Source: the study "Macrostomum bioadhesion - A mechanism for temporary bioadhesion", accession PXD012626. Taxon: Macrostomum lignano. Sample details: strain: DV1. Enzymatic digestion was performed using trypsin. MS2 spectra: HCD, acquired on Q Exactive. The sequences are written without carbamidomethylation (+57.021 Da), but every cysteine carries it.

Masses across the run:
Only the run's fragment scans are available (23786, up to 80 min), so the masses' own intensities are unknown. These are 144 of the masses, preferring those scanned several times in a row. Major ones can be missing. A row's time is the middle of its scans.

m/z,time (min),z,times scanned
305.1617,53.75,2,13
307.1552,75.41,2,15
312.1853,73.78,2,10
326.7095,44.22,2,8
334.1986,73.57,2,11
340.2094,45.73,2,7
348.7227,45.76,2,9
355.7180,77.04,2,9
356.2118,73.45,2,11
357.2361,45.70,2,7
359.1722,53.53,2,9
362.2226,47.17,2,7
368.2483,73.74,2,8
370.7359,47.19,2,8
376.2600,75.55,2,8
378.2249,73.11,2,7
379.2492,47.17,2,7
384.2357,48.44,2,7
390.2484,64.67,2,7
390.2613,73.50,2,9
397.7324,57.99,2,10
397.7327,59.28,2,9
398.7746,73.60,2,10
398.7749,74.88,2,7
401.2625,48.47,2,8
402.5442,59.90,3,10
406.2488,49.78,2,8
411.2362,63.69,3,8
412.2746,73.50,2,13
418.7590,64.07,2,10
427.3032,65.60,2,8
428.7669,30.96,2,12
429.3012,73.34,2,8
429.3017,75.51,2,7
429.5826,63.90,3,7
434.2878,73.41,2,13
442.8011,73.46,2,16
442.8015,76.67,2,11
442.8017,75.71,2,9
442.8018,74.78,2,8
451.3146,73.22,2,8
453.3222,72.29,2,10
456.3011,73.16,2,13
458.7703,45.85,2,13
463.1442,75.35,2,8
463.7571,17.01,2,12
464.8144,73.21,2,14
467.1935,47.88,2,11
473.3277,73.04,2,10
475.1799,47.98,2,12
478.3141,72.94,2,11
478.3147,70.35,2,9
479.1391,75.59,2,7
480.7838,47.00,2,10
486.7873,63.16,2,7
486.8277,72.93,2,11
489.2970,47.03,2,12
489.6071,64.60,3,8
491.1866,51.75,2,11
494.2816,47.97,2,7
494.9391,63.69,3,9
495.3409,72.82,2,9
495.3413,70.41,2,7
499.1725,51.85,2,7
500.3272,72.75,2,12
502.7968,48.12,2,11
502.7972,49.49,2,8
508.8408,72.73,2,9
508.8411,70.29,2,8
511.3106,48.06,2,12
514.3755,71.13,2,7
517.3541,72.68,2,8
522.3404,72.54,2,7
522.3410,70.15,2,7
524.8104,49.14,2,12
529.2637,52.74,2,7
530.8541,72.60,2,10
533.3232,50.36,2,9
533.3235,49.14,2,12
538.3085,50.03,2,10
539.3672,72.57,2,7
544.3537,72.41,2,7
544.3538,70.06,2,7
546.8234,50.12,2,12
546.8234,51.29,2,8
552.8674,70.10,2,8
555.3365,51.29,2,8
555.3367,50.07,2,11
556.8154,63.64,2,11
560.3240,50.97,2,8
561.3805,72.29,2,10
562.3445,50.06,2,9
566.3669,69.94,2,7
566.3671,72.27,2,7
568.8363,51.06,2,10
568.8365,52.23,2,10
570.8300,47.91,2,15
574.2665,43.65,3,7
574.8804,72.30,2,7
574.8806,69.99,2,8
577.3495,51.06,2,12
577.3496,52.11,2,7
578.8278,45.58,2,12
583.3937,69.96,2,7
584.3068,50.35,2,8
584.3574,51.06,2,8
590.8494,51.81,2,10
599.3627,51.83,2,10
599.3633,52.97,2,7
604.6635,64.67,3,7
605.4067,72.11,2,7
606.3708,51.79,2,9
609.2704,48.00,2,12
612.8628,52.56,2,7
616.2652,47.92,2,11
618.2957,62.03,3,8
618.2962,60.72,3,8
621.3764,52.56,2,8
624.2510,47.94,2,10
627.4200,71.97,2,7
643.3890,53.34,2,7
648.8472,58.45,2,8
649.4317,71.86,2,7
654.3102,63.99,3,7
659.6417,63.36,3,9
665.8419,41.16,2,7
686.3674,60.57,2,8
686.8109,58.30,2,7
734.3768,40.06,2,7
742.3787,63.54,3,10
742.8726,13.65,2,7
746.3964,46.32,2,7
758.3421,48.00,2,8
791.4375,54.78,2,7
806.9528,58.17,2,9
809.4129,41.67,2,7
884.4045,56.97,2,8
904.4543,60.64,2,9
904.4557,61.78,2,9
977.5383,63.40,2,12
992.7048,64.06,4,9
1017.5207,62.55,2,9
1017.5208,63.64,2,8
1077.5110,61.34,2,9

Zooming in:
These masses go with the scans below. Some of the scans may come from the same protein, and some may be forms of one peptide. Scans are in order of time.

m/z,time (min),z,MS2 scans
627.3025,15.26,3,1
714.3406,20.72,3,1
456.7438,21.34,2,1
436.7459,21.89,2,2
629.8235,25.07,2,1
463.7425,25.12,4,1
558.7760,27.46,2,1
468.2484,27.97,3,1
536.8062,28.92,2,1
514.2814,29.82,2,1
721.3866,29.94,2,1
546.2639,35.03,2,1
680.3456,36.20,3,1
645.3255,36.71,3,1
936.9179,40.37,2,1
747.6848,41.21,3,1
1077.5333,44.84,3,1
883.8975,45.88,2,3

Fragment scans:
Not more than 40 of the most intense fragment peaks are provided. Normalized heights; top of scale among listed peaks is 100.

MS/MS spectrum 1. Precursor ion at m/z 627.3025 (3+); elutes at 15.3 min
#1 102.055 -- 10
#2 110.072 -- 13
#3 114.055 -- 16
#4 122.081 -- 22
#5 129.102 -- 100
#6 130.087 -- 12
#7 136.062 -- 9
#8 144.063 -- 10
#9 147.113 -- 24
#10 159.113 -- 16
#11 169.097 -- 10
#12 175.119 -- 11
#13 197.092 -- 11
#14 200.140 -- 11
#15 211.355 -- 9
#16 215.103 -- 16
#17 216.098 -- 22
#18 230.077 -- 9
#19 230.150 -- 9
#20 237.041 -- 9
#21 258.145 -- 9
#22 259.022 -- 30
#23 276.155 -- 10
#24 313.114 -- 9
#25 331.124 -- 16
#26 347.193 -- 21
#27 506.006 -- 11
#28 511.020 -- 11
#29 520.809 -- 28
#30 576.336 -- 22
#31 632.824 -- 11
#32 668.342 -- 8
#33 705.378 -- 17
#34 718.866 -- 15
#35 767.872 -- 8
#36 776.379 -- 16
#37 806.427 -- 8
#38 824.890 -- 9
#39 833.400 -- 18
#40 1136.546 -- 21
Identified fragments: 147.113 (y1 +K), 276.155 (y2 +E), 347.193 (y3 +A), 576.336 (y5 +TK), 705.378 (y6 +E), 806.427 (y7 +T), 1136.546 (y10 +TDN), 632.824 (y11++ +K), 668.342 (y12++ +A), 718.866 (y13++ +T), 776.379 (y14++ +D), 833.400 (y15++ +N), 114.055 (b1 +[Acetyl]-A), 215.103 (b2 +T), 129.102 (y1-H2O), 130.087 (y1-NH3), 258.145 (y2-H2O), 767.872 (y14-NH3++), 824.890 (y15-NH3++), 197.092 (b2-H2O), 200.140 (int. AK), 216.098 (int. TN), 230.077 (int. ND), 230.150 (int. KT), 313.114 (int. TND-H2O), 331.124 (int. TND), 102.055 (immonium E)
Assignment: [Acetyl]-ATNDTAKTDNTETKAEK
Reliability: 0.99

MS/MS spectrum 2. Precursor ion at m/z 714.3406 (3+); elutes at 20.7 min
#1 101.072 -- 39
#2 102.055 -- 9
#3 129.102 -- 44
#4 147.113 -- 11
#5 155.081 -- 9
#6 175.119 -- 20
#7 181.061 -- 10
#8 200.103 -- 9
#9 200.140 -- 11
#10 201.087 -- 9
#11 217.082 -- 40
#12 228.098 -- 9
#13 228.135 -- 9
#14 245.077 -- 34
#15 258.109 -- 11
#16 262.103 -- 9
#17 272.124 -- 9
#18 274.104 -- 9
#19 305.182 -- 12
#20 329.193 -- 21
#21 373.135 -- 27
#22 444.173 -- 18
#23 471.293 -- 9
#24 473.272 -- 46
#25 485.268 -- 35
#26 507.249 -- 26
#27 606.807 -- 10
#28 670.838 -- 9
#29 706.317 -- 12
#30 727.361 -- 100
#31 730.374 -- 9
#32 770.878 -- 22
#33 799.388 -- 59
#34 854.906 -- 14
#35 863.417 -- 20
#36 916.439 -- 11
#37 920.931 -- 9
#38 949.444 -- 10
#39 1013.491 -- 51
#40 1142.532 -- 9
Identified fragments: 147.113 (y1 +K), 305.182 (y3 +SA), 473.272 (y5 +PA), 730.374 (y7 +EQ), 916.439 (y9 +GE), 1013.491 (y10 +P), 507.249 (y10++), 1142.532 (y11 +E), 245.077 (b2 +DE), 373.135 (b3 +Q), 444.173 (b4 +A), 706.317 (b13++), 129.102 (y1-H2O), 200.140 (y2-H2O), 228.135 (y5-H2O++), 217.082 (a2), 272.124 (int. AAE), 101.072 (immonium Q), 102.055 (immonium E)
Assignment: DEQAAEVKQEPGEEQPASAK
Reliability: 0.99

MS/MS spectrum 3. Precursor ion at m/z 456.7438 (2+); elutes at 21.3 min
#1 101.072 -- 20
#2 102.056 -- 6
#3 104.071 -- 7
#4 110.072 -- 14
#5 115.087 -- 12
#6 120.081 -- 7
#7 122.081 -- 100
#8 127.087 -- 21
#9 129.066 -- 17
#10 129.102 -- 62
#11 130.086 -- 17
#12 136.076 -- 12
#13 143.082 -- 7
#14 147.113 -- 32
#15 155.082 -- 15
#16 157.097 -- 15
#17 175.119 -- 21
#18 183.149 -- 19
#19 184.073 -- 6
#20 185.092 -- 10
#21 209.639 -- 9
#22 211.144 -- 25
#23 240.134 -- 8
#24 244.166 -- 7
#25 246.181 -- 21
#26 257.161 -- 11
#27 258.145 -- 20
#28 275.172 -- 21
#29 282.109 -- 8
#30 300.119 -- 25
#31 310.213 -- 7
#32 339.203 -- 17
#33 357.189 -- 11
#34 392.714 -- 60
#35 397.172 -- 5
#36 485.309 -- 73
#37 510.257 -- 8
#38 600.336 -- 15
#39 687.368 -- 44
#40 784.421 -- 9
Identified fragments: 147.113 (y1 +K), 600.336 (y5), 687.368 (y6 +S), 784.421 (y7 +P), 392.714 (y7++), 129.102 (y1-H2O), 130.086 (y1-NH3), 101.072 (a1), 282.109 (int. SPD-H2O), 300.119 (int. SPD), 397.172 (int. PSPD)
Assignment: QPSPDQLK
Reliability: 0.55
Also possible: QPSPDLQK 0.30
Two adjacent residues could be the other way round.

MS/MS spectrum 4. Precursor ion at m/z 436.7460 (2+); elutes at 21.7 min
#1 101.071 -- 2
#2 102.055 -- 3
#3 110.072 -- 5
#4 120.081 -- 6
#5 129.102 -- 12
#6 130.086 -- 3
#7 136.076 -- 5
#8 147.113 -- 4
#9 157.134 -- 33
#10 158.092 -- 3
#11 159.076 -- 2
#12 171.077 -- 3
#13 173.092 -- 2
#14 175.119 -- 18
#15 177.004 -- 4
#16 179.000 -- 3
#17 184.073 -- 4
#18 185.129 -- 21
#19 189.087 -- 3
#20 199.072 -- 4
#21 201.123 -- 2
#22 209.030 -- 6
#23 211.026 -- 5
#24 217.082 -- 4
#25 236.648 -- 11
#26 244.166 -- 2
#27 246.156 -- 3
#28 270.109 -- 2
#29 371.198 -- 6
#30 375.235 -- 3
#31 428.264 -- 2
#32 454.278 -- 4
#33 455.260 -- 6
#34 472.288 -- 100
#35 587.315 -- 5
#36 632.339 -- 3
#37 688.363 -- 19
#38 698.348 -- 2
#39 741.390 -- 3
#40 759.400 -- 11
Identified fragments: 175.119 (y1 +R), 375.235 (y3 +TV), 472.288 (y4 +P), 236.648 (y4++), 587.315 (y5 +D), 688.363 (y6 +T), 759.400 (y7 +A), 185.129 (b2 +LA), 158.092 (y1-NH3), 454.278 (y4-H2O), 455.260 (y4-NH3), 741.390 (y7-H2O), 371.198 (y7-H2O++), 157.134 (a2), 173.092 (int. AT), 189.087 (int. TD-CO), 199.072 (int. TD-H2O), 201.123 (int. TV), 217.082 (int. TD)
Assignment: LATDPTVR
Reliability: 0.99

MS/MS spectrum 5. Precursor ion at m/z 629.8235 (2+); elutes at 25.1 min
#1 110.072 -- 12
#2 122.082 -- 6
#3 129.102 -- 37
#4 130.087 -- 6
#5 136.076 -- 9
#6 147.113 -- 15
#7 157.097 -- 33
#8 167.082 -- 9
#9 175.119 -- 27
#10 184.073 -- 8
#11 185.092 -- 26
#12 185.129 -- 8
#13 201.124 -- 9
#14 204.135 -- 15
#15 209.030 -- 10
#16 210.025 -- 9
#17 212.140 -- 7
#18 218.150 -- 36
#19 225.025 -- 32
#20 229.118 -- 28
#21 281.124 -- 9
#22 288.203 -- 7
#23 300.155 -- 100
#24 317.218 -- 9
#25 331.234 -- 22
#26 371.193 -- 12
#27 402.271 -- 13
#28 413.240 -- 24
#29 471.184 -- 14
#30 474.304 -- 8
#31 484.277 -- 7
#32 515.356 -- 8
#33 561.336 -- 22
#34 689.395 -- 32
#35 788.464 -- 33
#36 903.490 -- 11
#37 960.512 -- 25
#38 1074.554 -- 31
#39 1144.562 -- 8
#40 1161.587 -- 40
Identified fragments: 175.119 (y1 +R), 288.203 (y2 +I), 474.304 (y4 +SV), 561.336 (y5 +S), 689.395 (y6 +Q), 788.464 (y7 +V), 903.490 (y8 +D), 960.512 (y9 +G), 1074.554 (y10 +N), 1161.587 (y11 +S), 185.092 (b2 +PS), 471.184 (b5 +NGD), 1144.562 (y11-NH3), 167.082 (b2-H2O), 281.124 (b3-H2O), 157.097 (a2)
Assignment: PSNGDVQSSVIR
Reliability: 0.99

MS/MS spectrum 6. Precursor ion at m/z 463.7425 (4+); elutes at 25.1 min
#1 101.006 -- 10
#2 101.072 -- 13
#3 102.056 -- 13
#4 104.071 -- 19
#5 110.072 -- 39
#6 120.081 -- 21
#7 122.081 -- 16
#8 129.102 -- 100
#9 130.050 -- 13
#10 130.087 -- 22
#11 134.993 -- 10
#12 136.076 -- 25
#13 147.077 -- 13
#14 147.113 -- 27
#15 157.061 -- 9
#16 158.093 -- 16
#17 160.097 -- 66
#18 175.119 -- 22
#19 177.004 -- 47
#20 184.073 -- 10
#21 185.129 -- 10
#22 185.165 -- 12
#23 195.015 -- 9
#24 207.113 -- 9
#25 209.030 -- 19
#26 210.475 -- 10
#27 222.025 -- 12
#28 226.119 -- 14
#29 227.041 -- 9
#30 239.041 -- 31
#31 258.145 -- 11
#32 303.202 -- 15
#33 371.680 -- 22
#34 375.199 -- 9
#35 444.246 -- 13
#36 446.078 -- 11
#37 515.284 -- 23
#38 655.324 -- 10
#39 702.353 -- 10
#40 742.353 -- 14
Identified fragments: 147.113 (y1 +K), 303.202 (y3 +GV), 515.284 (y5 +PD), 258.145 (y5++), 375.199 (y10+++), 655.324 (y12++ +GE), 444.246 (b4), 129.102 (y1-H2O), 130.087 (y1-NH3), 102.056 (immonium E), 110.072 (immonium H)
Assignment: SDKIVGELHDKDPDGVK
Reliability: 0.90

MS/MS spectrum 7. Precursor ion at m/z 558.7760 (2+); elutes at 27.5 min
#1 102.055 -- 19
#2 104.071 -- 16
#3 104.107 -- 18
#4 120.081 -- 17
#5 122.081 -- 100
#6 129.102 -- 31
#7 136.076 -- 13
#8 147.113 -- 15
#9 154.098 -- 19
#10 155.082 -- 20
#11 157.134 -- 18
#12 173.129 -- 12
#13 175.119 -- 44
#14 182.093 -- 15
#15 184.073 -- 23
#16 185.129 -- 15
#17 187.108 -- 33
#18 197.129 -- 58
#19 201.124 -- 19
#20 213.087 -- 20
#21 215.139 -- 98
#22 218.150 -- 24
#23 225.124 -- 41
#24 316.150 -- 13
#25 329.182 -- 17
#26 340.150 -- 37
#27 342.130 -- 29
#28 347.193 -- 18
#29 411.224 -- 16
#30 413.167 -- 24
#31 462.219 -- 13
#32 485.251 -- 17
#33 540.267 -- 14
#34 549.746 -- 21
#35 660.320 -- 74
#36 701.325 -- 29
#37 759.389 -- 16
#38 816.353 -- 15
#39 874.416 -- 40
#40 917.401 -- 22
Identified fragments: 147.113 (y1 +K), 218.150 (y2 +A), 347.193 (y3 +E), 462.219 (y4 +D), 660.320 (y6 +TP), 759.389 (y7 +V), 874.416 (y8 +D), 129.102 (y1-H2O), 201.124 (y2-NH3), 329.182 (y3-H2O), 485.251 (y9-H2O++), 225.124 (b2-H2O), 340.150 (b3-H2O), 540.267 (b5-H2O), 102.055 (a1), 215.139 (a2), 213.087 (int. PD), 316.150 (int. DVT), 342.130 (int. PDE), 413.167 (int. PDEA)
Assignment: ELDVTPDEAK
Reliability: 0.99

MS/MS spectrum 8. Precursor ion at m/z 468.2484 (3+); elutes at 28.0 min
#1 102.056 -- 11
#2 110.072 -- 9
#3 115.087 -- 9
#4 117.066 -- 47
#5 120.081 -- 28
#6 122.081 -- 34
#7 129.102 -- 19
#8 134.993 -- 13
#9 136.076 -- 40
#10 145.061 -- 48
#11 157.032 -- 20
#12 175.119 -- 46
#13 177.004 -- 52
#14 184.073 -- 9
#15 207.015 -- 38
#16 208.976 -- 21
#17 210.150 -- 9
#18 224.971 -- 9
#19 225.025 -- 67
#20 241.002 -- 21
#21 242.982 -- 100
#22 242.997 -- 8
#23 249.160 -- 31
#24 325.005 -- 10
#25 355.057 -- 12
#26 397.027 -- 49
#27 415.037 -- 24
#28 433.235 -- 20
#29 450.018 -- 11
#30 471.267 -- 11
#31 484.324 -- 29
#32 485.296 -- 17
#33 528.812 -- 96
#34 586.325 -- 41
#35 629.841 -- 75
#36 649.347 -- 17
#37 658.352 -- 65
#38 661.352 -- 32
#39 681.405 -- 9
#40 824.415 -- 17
Identified fragments: 175.119 (y1 +R), 484.324 (y4 +PVL), 485.296 (y8++), 528.812 (y9++ +S), 586.325 (y10++ +D), 629.841 (y11++ +S), 658.352 (y12++ +G), 145.061 (b2 +SG), 649.347 (y12-H2O++), 117.066 (a2), 102.056 (immonium E)
Assignment: SGSDSSLREPVLR
Reliability: 0.99

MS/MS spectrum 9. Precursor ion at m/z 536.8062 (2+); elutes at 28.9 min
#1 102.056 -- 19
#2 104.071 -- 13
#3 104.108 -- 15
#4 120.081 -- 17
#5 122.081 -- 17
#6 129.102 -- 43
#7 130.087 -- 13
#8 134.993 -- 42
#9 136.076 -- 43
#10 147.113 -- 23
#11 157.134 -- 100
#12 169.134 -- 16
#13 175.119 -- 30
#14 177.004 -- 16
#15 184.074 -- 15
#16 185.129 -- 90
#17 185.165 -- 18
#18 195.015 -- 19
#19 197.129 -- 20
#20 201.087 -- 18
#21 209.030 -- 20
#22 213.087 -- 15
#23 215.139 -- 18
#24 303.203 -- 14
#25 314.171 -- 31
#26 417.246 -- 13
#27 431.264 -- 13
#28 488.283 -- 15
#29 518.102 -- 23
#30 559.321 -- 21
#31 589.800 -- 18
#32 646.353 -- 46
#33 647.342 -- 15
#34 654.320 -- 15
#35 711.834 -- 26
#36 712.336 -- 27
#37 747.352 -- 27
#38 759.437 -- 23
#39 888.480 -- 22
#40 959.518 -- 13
Identified fragments: 147.113 (y1 +K), 303.203 (y3 +GV), 417.246 (y4 +N), 488.283 (y5 +A), 559.321 (y6 +A), 646.353 (y7 +S), 759.437 (y8 +L), 888.480 (y9 +E), 959.518 (y10 +A), 185.129 (b2 +LA), 314.171 (b3 +E), 129.102 (y1-H2O), 130.087 (y1-NH3), 157.134 (a2), 201.087 (int. AE), 102.056 (immonium E)
Assignment: LAELSAANGVK
Reliability: 0.99

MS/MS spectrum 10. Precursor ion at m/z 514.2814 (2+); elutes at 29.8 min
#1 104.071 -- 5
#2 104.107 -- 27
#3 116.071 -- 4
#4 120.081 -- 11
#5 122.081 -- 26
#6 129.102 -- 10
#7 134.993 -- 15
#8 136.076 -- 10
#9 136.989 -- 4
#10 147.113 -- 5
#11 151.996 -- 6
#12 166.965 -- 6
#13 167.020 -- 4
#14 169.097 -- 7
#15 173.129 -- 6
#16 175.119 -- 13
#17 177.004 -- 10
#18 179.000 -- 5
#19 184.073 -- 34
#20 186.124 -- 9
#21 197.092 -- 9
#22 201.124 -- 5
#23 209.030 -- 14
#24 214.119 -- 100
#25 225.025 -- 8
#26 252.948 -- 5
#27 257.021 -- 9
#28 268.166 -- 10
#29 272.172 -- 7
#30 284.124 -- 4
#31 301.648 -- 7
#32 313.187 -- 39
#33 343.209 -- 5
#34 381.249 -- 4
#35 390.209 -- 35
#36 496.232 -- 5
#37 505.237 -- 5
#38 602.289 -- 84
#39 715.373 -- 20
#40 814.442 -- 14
Identified fragments: 175.119 (y1 +R), 390.209 (y4 +ASG), 505.237 (y5 +D), 602.289 (y6 +P), 301.648 (y6++), 715.373 (y7 +L), 814.442 (y8 +V), 214.119 (b2 +VN), 313.187 (b3 +V), 197.092 (b2-NH3), 186.124 (a2), 284.124 (int. PDA)
Assignment: VNVLPDASGR
Reliability: 0.99

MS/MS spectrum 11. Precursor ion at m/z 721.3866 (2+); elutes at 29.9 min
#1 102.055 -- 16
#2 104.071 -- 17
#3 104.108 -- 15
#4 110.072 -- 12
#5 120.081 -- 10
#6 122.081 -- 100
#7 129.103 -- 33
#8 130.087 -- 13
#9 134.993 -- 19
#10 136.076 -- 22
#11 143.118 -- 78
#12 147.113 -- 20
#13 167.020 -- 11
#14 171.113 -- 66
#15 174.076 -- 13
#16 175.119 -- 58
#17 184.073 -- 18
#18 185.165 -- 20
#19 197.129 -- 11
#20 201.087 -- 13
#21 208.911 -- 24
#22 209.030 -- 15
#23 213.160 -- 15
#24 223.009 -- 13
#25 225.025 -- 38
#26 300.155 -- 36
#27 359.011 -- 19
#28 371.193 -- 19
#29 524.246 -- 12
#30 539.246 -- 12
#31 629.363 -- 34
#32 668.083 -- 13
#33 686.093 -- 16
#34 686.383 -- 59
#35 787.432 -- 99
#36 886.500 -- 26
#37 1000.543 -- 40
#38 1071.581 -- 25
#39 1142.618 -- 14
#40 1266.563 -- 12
Identified fragments: 147.113 (y1 +K), 629.363 (y7), 686.383 (y8 +G), 787.432 (y9 +T), 886.500 (y10 +V), 1000.543 (y11 +N), 1071.581 (y12 +A), 1142.618 (y13 +A), 171.113 (b2 +GL), 300.155 (b3 +E), 371.193 (b4 +A), 129.103 (y1-H2O), 130.087 (y1-NH3), 539.246 (b6-NH3), 143.118 (a2), 201.087 (int. EA), 102.055 (immonium E)
Assignment: GLEAANVTGPGGTAVK
Reliability: 0.99

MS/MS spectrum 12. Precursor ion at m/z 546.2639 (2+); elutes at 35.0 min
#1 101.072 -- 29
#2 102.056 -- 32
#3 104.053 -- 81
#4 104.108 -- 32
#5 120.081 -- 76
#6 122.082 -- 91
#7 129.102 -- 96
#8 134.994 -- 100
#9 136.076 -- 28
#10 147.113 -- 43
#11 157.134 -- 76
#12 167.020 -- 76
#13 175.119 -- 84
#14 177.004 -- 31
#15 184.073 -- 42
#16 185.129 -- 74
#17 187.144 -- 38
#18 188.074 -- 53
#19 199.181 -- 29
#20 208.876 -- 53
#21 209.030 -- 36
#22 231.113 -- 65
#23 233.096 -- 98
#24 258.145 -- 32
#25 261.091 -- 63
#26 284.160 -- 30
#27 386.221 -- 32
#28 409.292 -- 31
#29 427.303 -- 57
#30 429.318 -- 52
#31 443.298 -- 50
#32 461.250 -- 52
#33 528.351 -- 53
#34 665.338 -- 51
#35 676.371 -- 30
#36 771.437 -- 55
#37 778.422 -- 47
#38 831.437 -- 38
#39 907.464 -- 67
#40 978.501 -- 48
Identified fragments: 147.113 (y1 +K), 461.250 (y3 +WQ), 831.437 (y7), 261.091 (b2 +ME), 129.102 (y1-H2O), 258.145 (y2-NH3), 233.096 (a2), 101.072 (immonium Q), 102.056 (immonium E), 104.053 (immonium M)
Assignment: MEAEGIWQK
Reliability: 0.90

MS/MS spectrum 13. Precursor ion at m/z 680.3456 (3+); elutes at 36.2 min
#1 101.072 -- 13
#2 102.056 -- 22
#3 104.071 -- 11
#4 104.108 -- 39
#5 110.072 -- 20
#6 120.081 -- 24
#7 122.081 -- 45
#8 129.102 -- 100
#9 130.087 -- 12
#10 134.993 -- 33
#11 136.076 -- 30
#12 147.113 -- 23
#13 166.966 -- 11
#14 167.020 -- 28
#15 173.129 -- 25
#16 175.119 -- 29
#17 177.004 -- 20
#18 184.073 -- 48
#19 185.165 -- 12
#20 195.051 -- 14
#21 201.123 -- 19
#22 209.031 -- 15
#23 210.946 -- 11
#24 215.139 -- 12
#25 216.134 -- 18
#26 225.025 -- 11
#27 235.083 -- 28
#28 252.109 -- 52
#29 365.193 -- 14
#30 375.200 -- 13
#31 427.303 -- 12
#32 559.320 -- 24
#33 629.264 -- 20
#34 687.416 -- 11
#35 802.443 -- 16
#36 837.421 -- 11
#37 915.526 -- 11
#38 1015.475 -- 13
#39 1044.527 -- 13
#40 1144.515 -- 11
Identified fragments: 175.119 (y1 +R), 375.200 (y3 +AE), 559.320 (y5 +AI), 687.416 (y6 +K), 802.443 (y7 +D), 915.526 (y8 +L), 837.421 (y15++), 252.109 (b2 +NH), 365.193 (b3 +L), 235.083 (b2-NH3), 102.056 (immonium E), 110.072 (immonium H)
Assignment: NHLTVADNEELDKAIAER as its M+1 isotope
Reliability: 0.90

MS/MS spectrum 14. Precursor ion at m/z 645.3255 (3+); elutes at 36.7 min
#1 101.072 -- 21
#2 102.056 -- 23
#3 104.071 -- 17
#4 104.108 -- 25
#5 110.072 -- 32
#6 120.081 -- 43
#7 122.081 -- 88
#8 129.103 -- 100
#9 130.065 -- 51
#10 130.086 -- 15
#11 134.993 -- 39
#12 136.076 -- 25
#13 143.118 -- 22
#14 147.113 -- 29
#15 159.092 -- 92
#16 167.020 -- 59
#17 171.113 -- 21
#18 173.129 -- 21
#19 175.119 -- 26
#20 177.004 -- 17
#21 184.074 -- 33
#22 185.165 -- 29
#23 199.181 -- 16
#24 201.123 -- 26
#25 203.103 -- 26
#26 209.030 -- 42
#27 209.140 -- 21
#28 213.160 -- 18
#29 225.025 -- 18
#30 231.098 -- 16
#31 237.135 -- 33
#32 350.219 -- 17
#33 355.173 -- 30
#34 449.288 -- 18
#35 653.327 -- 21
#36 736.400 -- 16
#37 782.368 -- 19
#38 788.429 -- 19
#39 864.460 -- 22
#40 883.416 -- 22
Identified fragments: 147.113 (y1 +K), 653.327 (y6), 782.368 (y7 +E), 883.416 (y8 +T), 237.135 (b2 +HV), 350.219 (b3 +I), 449.288 (b4 +V), 736.400 (b7 +TGE), 864.460 (b8 +Q), 129.103 (y1-H2O), 130.086 (y1-NH3), 201.123 (y2-NH3), 209.140 (a2), 101.072 (immonium Q), 102.056 (immonium E), 110.072 (immonium H), 136.076 (immonium Y), 159.092 (immonium W)
Assignment: HVIVTGEQWTEASNYAK as its M+1 isotope
Reliability: 0.99

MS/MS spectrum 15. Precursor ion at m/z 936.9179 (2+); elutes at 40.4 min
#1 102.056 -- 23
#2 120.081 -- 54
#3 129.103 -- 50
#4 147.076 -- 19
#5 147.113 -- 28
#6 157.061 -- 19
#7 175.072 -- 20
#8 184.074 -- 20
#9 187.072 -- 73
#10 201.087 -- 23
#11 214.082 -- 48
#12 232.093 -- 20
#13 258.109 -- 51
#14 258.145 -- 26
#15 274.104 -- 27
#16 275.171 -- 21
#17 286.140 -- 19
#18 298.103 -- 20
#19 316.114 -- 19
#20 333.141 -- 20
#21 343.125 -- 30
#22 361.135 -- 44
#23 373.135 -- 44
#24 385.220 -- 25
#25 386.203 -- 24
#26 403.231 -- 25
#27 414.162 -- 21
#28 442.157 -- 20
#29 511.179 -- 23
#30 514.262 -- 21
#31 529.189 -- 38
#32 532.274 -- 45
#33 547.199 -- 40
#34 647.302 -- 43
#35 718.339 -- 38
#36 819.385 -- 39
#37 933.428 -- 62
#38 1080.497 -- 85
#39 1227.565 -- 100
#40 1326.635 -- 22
Identified fragments: 147.113 (y1 +K), 275.171 (y2 +Q), 403.231 (y3 +Q), 532.274 (y4 +E), 647.302 (y5 +D), 718.339 (y6 +A), 819.385 (y7 +T), 933.428 (y8 +N), 1080.497 (y9 +F), 1227.565 (y10 +F), 1326.635 (y11 +V), 175.072 (b2 +SS), 232.093 (b3 +G), 361.135 (b4 +E), 547.199 (b6 +AD), 129.103 (y1-H2O), 258.145 (y2-NH3), 385.220 (y3-H2O), 386.203 (y3-NH3), 514.262 (y4-H2O), 157.061 (b2-H2O), 214.082 (b3-H2O), 343.125 (b4-H2O), 414.162 (b5-H2O), 529.189 (b6-H2O), 147.076 (a2), 333.141 (a4), 187.072 (int. GE), 201.087 (int. EA), 258.109 (int. EQ), 274.104 (int. SGE), 286.140 (int. ADV), 298.103 (int. EAD-H2O), 316.114 (int. EAD), 373.135 (int. DEQ), 102.056 (immonium E), 120.081 (immonium F)
Assignment: SSGEADVFFNTADEQQK
Reliability: 0.99

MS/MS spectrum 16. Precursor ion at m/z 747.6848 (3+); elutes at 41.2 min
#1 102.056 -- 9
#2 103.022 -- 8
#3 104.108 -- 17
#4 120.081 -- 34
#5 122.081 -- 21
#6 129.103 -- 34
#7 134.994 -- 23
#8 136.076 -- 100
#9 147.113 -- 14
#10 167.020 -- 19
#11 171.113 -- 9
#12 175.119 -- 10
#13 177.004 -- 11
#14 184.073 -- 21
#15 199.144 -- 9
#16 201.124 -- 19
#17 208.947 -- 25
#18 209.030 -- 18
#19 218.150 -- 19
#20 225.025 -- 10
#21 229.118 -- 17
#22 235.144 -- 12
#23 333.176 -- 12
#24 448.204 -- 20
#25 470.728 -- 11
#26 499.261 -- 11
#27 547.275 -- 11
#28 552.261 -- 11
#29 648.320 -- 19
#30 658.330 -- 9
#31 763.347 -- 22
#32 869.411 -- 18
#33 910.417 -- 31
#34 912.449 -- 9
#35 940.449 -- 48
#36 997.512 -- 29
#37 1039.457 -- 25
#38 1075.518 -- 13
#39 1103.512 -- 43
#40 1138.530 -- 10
Identified fragments: 147.113 (y1 +K), 218.150 (y2 +A), 333.176 (y3 +D), 448.204 (y4 +D), 547.275 (y5 +V), 648.320 (y6 +T), 763.347 (y7 +D), 910.417 (y8 +F), 1039.457 (y9 +E), 1138.530 (y10 +V), 499.261 (b5), 869.411 (b9), 940.449 (b10 +A), 470.728 (b10++), 1103.512 (b11 +Y), 552.261 (b11++), 129.103 (y1-H2O), 201.124 (y2-NH3), 912.449 (a10), 1075.518 (a11), 171.113 (int. GL), 229.118 (int. VE), 102.056 (immonium E), 120.081 (immonium F), 136.076 (immonium Y)
Assignment: DGLGRPSGEAYVEFDTVDDAK
Reliability: 0.98

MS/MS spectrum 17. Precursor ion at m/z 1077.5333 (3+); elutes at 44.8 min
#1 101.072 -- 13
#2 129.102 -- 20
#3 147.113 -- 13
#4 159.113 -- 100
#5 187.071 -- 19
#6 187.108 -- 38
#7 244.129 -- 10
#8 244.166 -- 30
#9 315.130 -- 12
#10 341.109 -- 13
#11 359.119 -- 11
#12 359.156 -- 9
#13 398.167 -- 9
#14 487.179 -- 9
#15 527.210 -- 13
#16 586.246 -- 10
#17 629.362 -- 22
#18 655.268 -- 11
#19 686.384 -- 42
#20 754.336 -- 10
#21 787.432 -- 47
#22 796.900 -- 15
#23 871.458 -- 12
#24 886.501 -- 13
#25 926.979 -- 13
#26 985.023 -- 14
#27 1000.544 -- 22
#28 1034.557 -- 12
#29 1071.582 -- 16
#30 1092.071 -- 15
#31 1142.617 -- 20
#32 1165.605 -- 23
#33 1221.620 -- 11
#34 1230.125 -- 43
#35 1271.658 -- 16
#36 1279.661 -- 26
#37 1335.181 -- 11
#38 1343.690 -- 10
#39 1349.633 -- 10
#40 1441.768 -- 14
Against scan 11, this peptide measures about 1788.82 Da heavier. The peaks in common include scan 11's y1, y7, y8, y9, y10, y11, y12 and y13.
Identified fragments: 147.113 (y1 +K), 159.113 (y3++ +AV), 629.362 (y7), 686.384 (y8 +G), 787.432 (y9 +T), 886.501 (y10 +V), 1000.544 (y11 +N), 1071.582 (y12 +A), 1142.617 (y13 +A), 1271.658 (y14 +E), 1441.768 (y16 +GL), 871.458 (y19++ +GDK), 985.023 (y21++ +VQ), 1034.557 (y22++ +V), 1092.071 (y23++ +D), 1165.605 (y24++ +F), 1230.125 (y25++ +E), 1279.661 (y26++ +V), 1343.690 (y27++ +Q), 187.108 (b2 +SV), 244.129 (b3 +G), 359.156 (b4 +D), 129.102 (y1-H2O), 926.979 (y20-NH3++), 1221.620 (y25-NH3++), 1335.181 (y27-NH3++), 398.167 (b5-H2O), 527.210 (b6-H2O), 655.268 (b7-H2O), 754.336 (b8-H2O), 187.071 (int. GE), 315.130 (int. GEQ), 359.119 (int. GDGE), 101.072 (immonium Q)
Assignment: SVGDGEQVEFDVVQGDKGLEAANVTGPGGTAVK
Reliability: 0.99

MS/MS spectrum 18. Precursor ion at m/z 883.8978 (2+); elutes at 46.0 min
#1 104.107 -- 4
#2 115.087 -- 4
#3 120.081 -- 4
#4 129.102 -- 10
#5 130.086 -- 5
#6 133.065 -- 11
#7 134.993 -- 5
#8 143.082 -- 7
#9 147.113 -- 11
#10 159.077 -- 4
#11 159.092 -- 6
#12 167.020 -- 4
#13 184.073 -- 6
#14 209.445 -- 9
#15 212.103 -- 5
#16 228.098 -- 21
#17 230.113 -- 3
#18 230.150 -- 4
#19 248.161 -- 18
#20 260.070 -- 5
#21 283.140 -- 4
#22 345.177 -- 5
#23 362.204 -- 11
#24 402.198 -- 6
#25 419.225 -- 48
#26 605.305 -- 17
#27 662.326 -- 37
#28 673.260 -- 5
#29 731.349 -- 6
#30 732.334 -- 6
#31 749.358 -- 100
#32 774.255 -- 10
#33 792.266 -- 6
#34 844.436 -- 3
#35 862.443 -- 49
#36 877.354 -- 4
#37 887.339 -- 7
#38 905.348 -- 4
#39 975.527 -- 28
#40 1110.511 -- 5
Identified fragments: no ion series assigned
Assignment: unknown

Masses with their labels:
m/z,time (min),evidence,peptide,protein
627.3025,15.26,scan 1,[Acetyl]-ATNDTAKTDNTETKAEK,CSD domain-containing protein (A0A267GMB9)
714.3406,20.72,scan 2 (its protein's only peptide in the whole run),DEQAAEVKQEPGEEQPASAK,Nucleolar protein 58 (A0A267GGX3) (rests on one peptide)
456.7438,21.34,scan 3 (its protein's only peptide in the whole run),QPSPDQLK (uncertain),"DUF4709 domain-containing protein (A0A267GNT5), if the peptide is right (rests on one peptide)"
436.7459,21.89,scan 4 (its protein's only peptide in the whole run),LATDPTVR,Sulfotransferase domain-containing protein (A0A267GQZ9) (rests on one peptide)
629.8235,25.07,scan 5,PSNGDVQSSVIR,RRM domain-containing protein (A0A1I8HIH0)
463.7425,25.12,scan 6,SDKIVGELHDKDPDGVK,MTS domain-containing protein (A0A1I8IBM4)
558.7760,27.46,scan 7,ELDVTPDEAK,MTS domain-containing protein (A0A1I8IBM4)
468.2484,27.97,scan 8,SGSDSSLREPVLR,RRM domain-containing protein (A0A1I8HIH0)
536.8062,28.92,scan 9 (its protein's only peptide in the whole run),LAELSAANGVK,Transmembrane 9 superfamily member (A0A1I8GDI3) (rests on one peptide)
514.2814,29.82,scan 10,VNVLPDASGR,RRM domain-containing protein (A0A1I8HIH0)
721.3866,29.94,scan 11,GLEAANVTGPGGTAVK,CSD domain-containing protein (A0A267GMB9)
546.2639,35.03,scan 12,MEAEGIWQK,MTS domain-containing protein (A0A1I8IBM4)
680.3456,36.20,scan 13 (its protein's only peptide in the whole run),NHLTVADNEELDKAIAER as its M+1 isotope,Sulfotransferase domain-containing protein (A0A267GQZ9) (rests on one peptide)
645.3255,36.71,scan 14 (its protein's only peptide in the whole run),HVIVTGEQWTEASNYAK as its M+1 isotope,Transmembrane 9 superfamily member (A0A1I8GDI3) (rests on one peptide)
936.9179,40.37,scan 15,SSGEADVFFNTADEQQK,RRM domain-containing protein (A0A1I8HIH0)
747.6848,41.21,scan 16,DGLGRPSGEAYVEFDTVDDAK,RRM domain-containing protein (A0A1I8HIH0)
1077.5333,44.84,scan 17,SVGDGEQVEFDVVQGDKGLEAANVTGPGGTAVK,CSD domain-containing protein (A0A267GMB9)
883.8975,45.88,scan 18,unknown,-

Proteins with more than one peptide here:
- Scans 1, 11 and 17: 3 peptides of CSD domain-containing protein (BOX15_Mlig026975g2, A0A267GMB9). These scans cover residues 2-18 and 68-100 of its 225 residues.
- Scans 4 and 13: 2 peptides of Sulfotransferase domain-containing protein (BOX15_Mlig001354g1, A0A267GQZ9). These scans cover residues 10-17 and 259-276 of its 287 residues.
- Scans 5, 8, 10, 15 and 16: 5 peptides of RRM domain-containing protein (A0A1I8HIH0). These scans cover residues 2-13, 47-67, 99-111 and 464-490 of its 510 residues.
- Scans 6, 7 and 12: 3 peptides of MTS domain-containing protein (A0A1I8IBM4). These scans cover residues 5-14, 17-33 and 193-201 of its 224 residues.
- Scans 9 and 14: 2 peptides of Transmembrane 9 superfamily member (A0A1I8GDI3). These scans cover residues 753-763 and 796-812 of its 824 residues.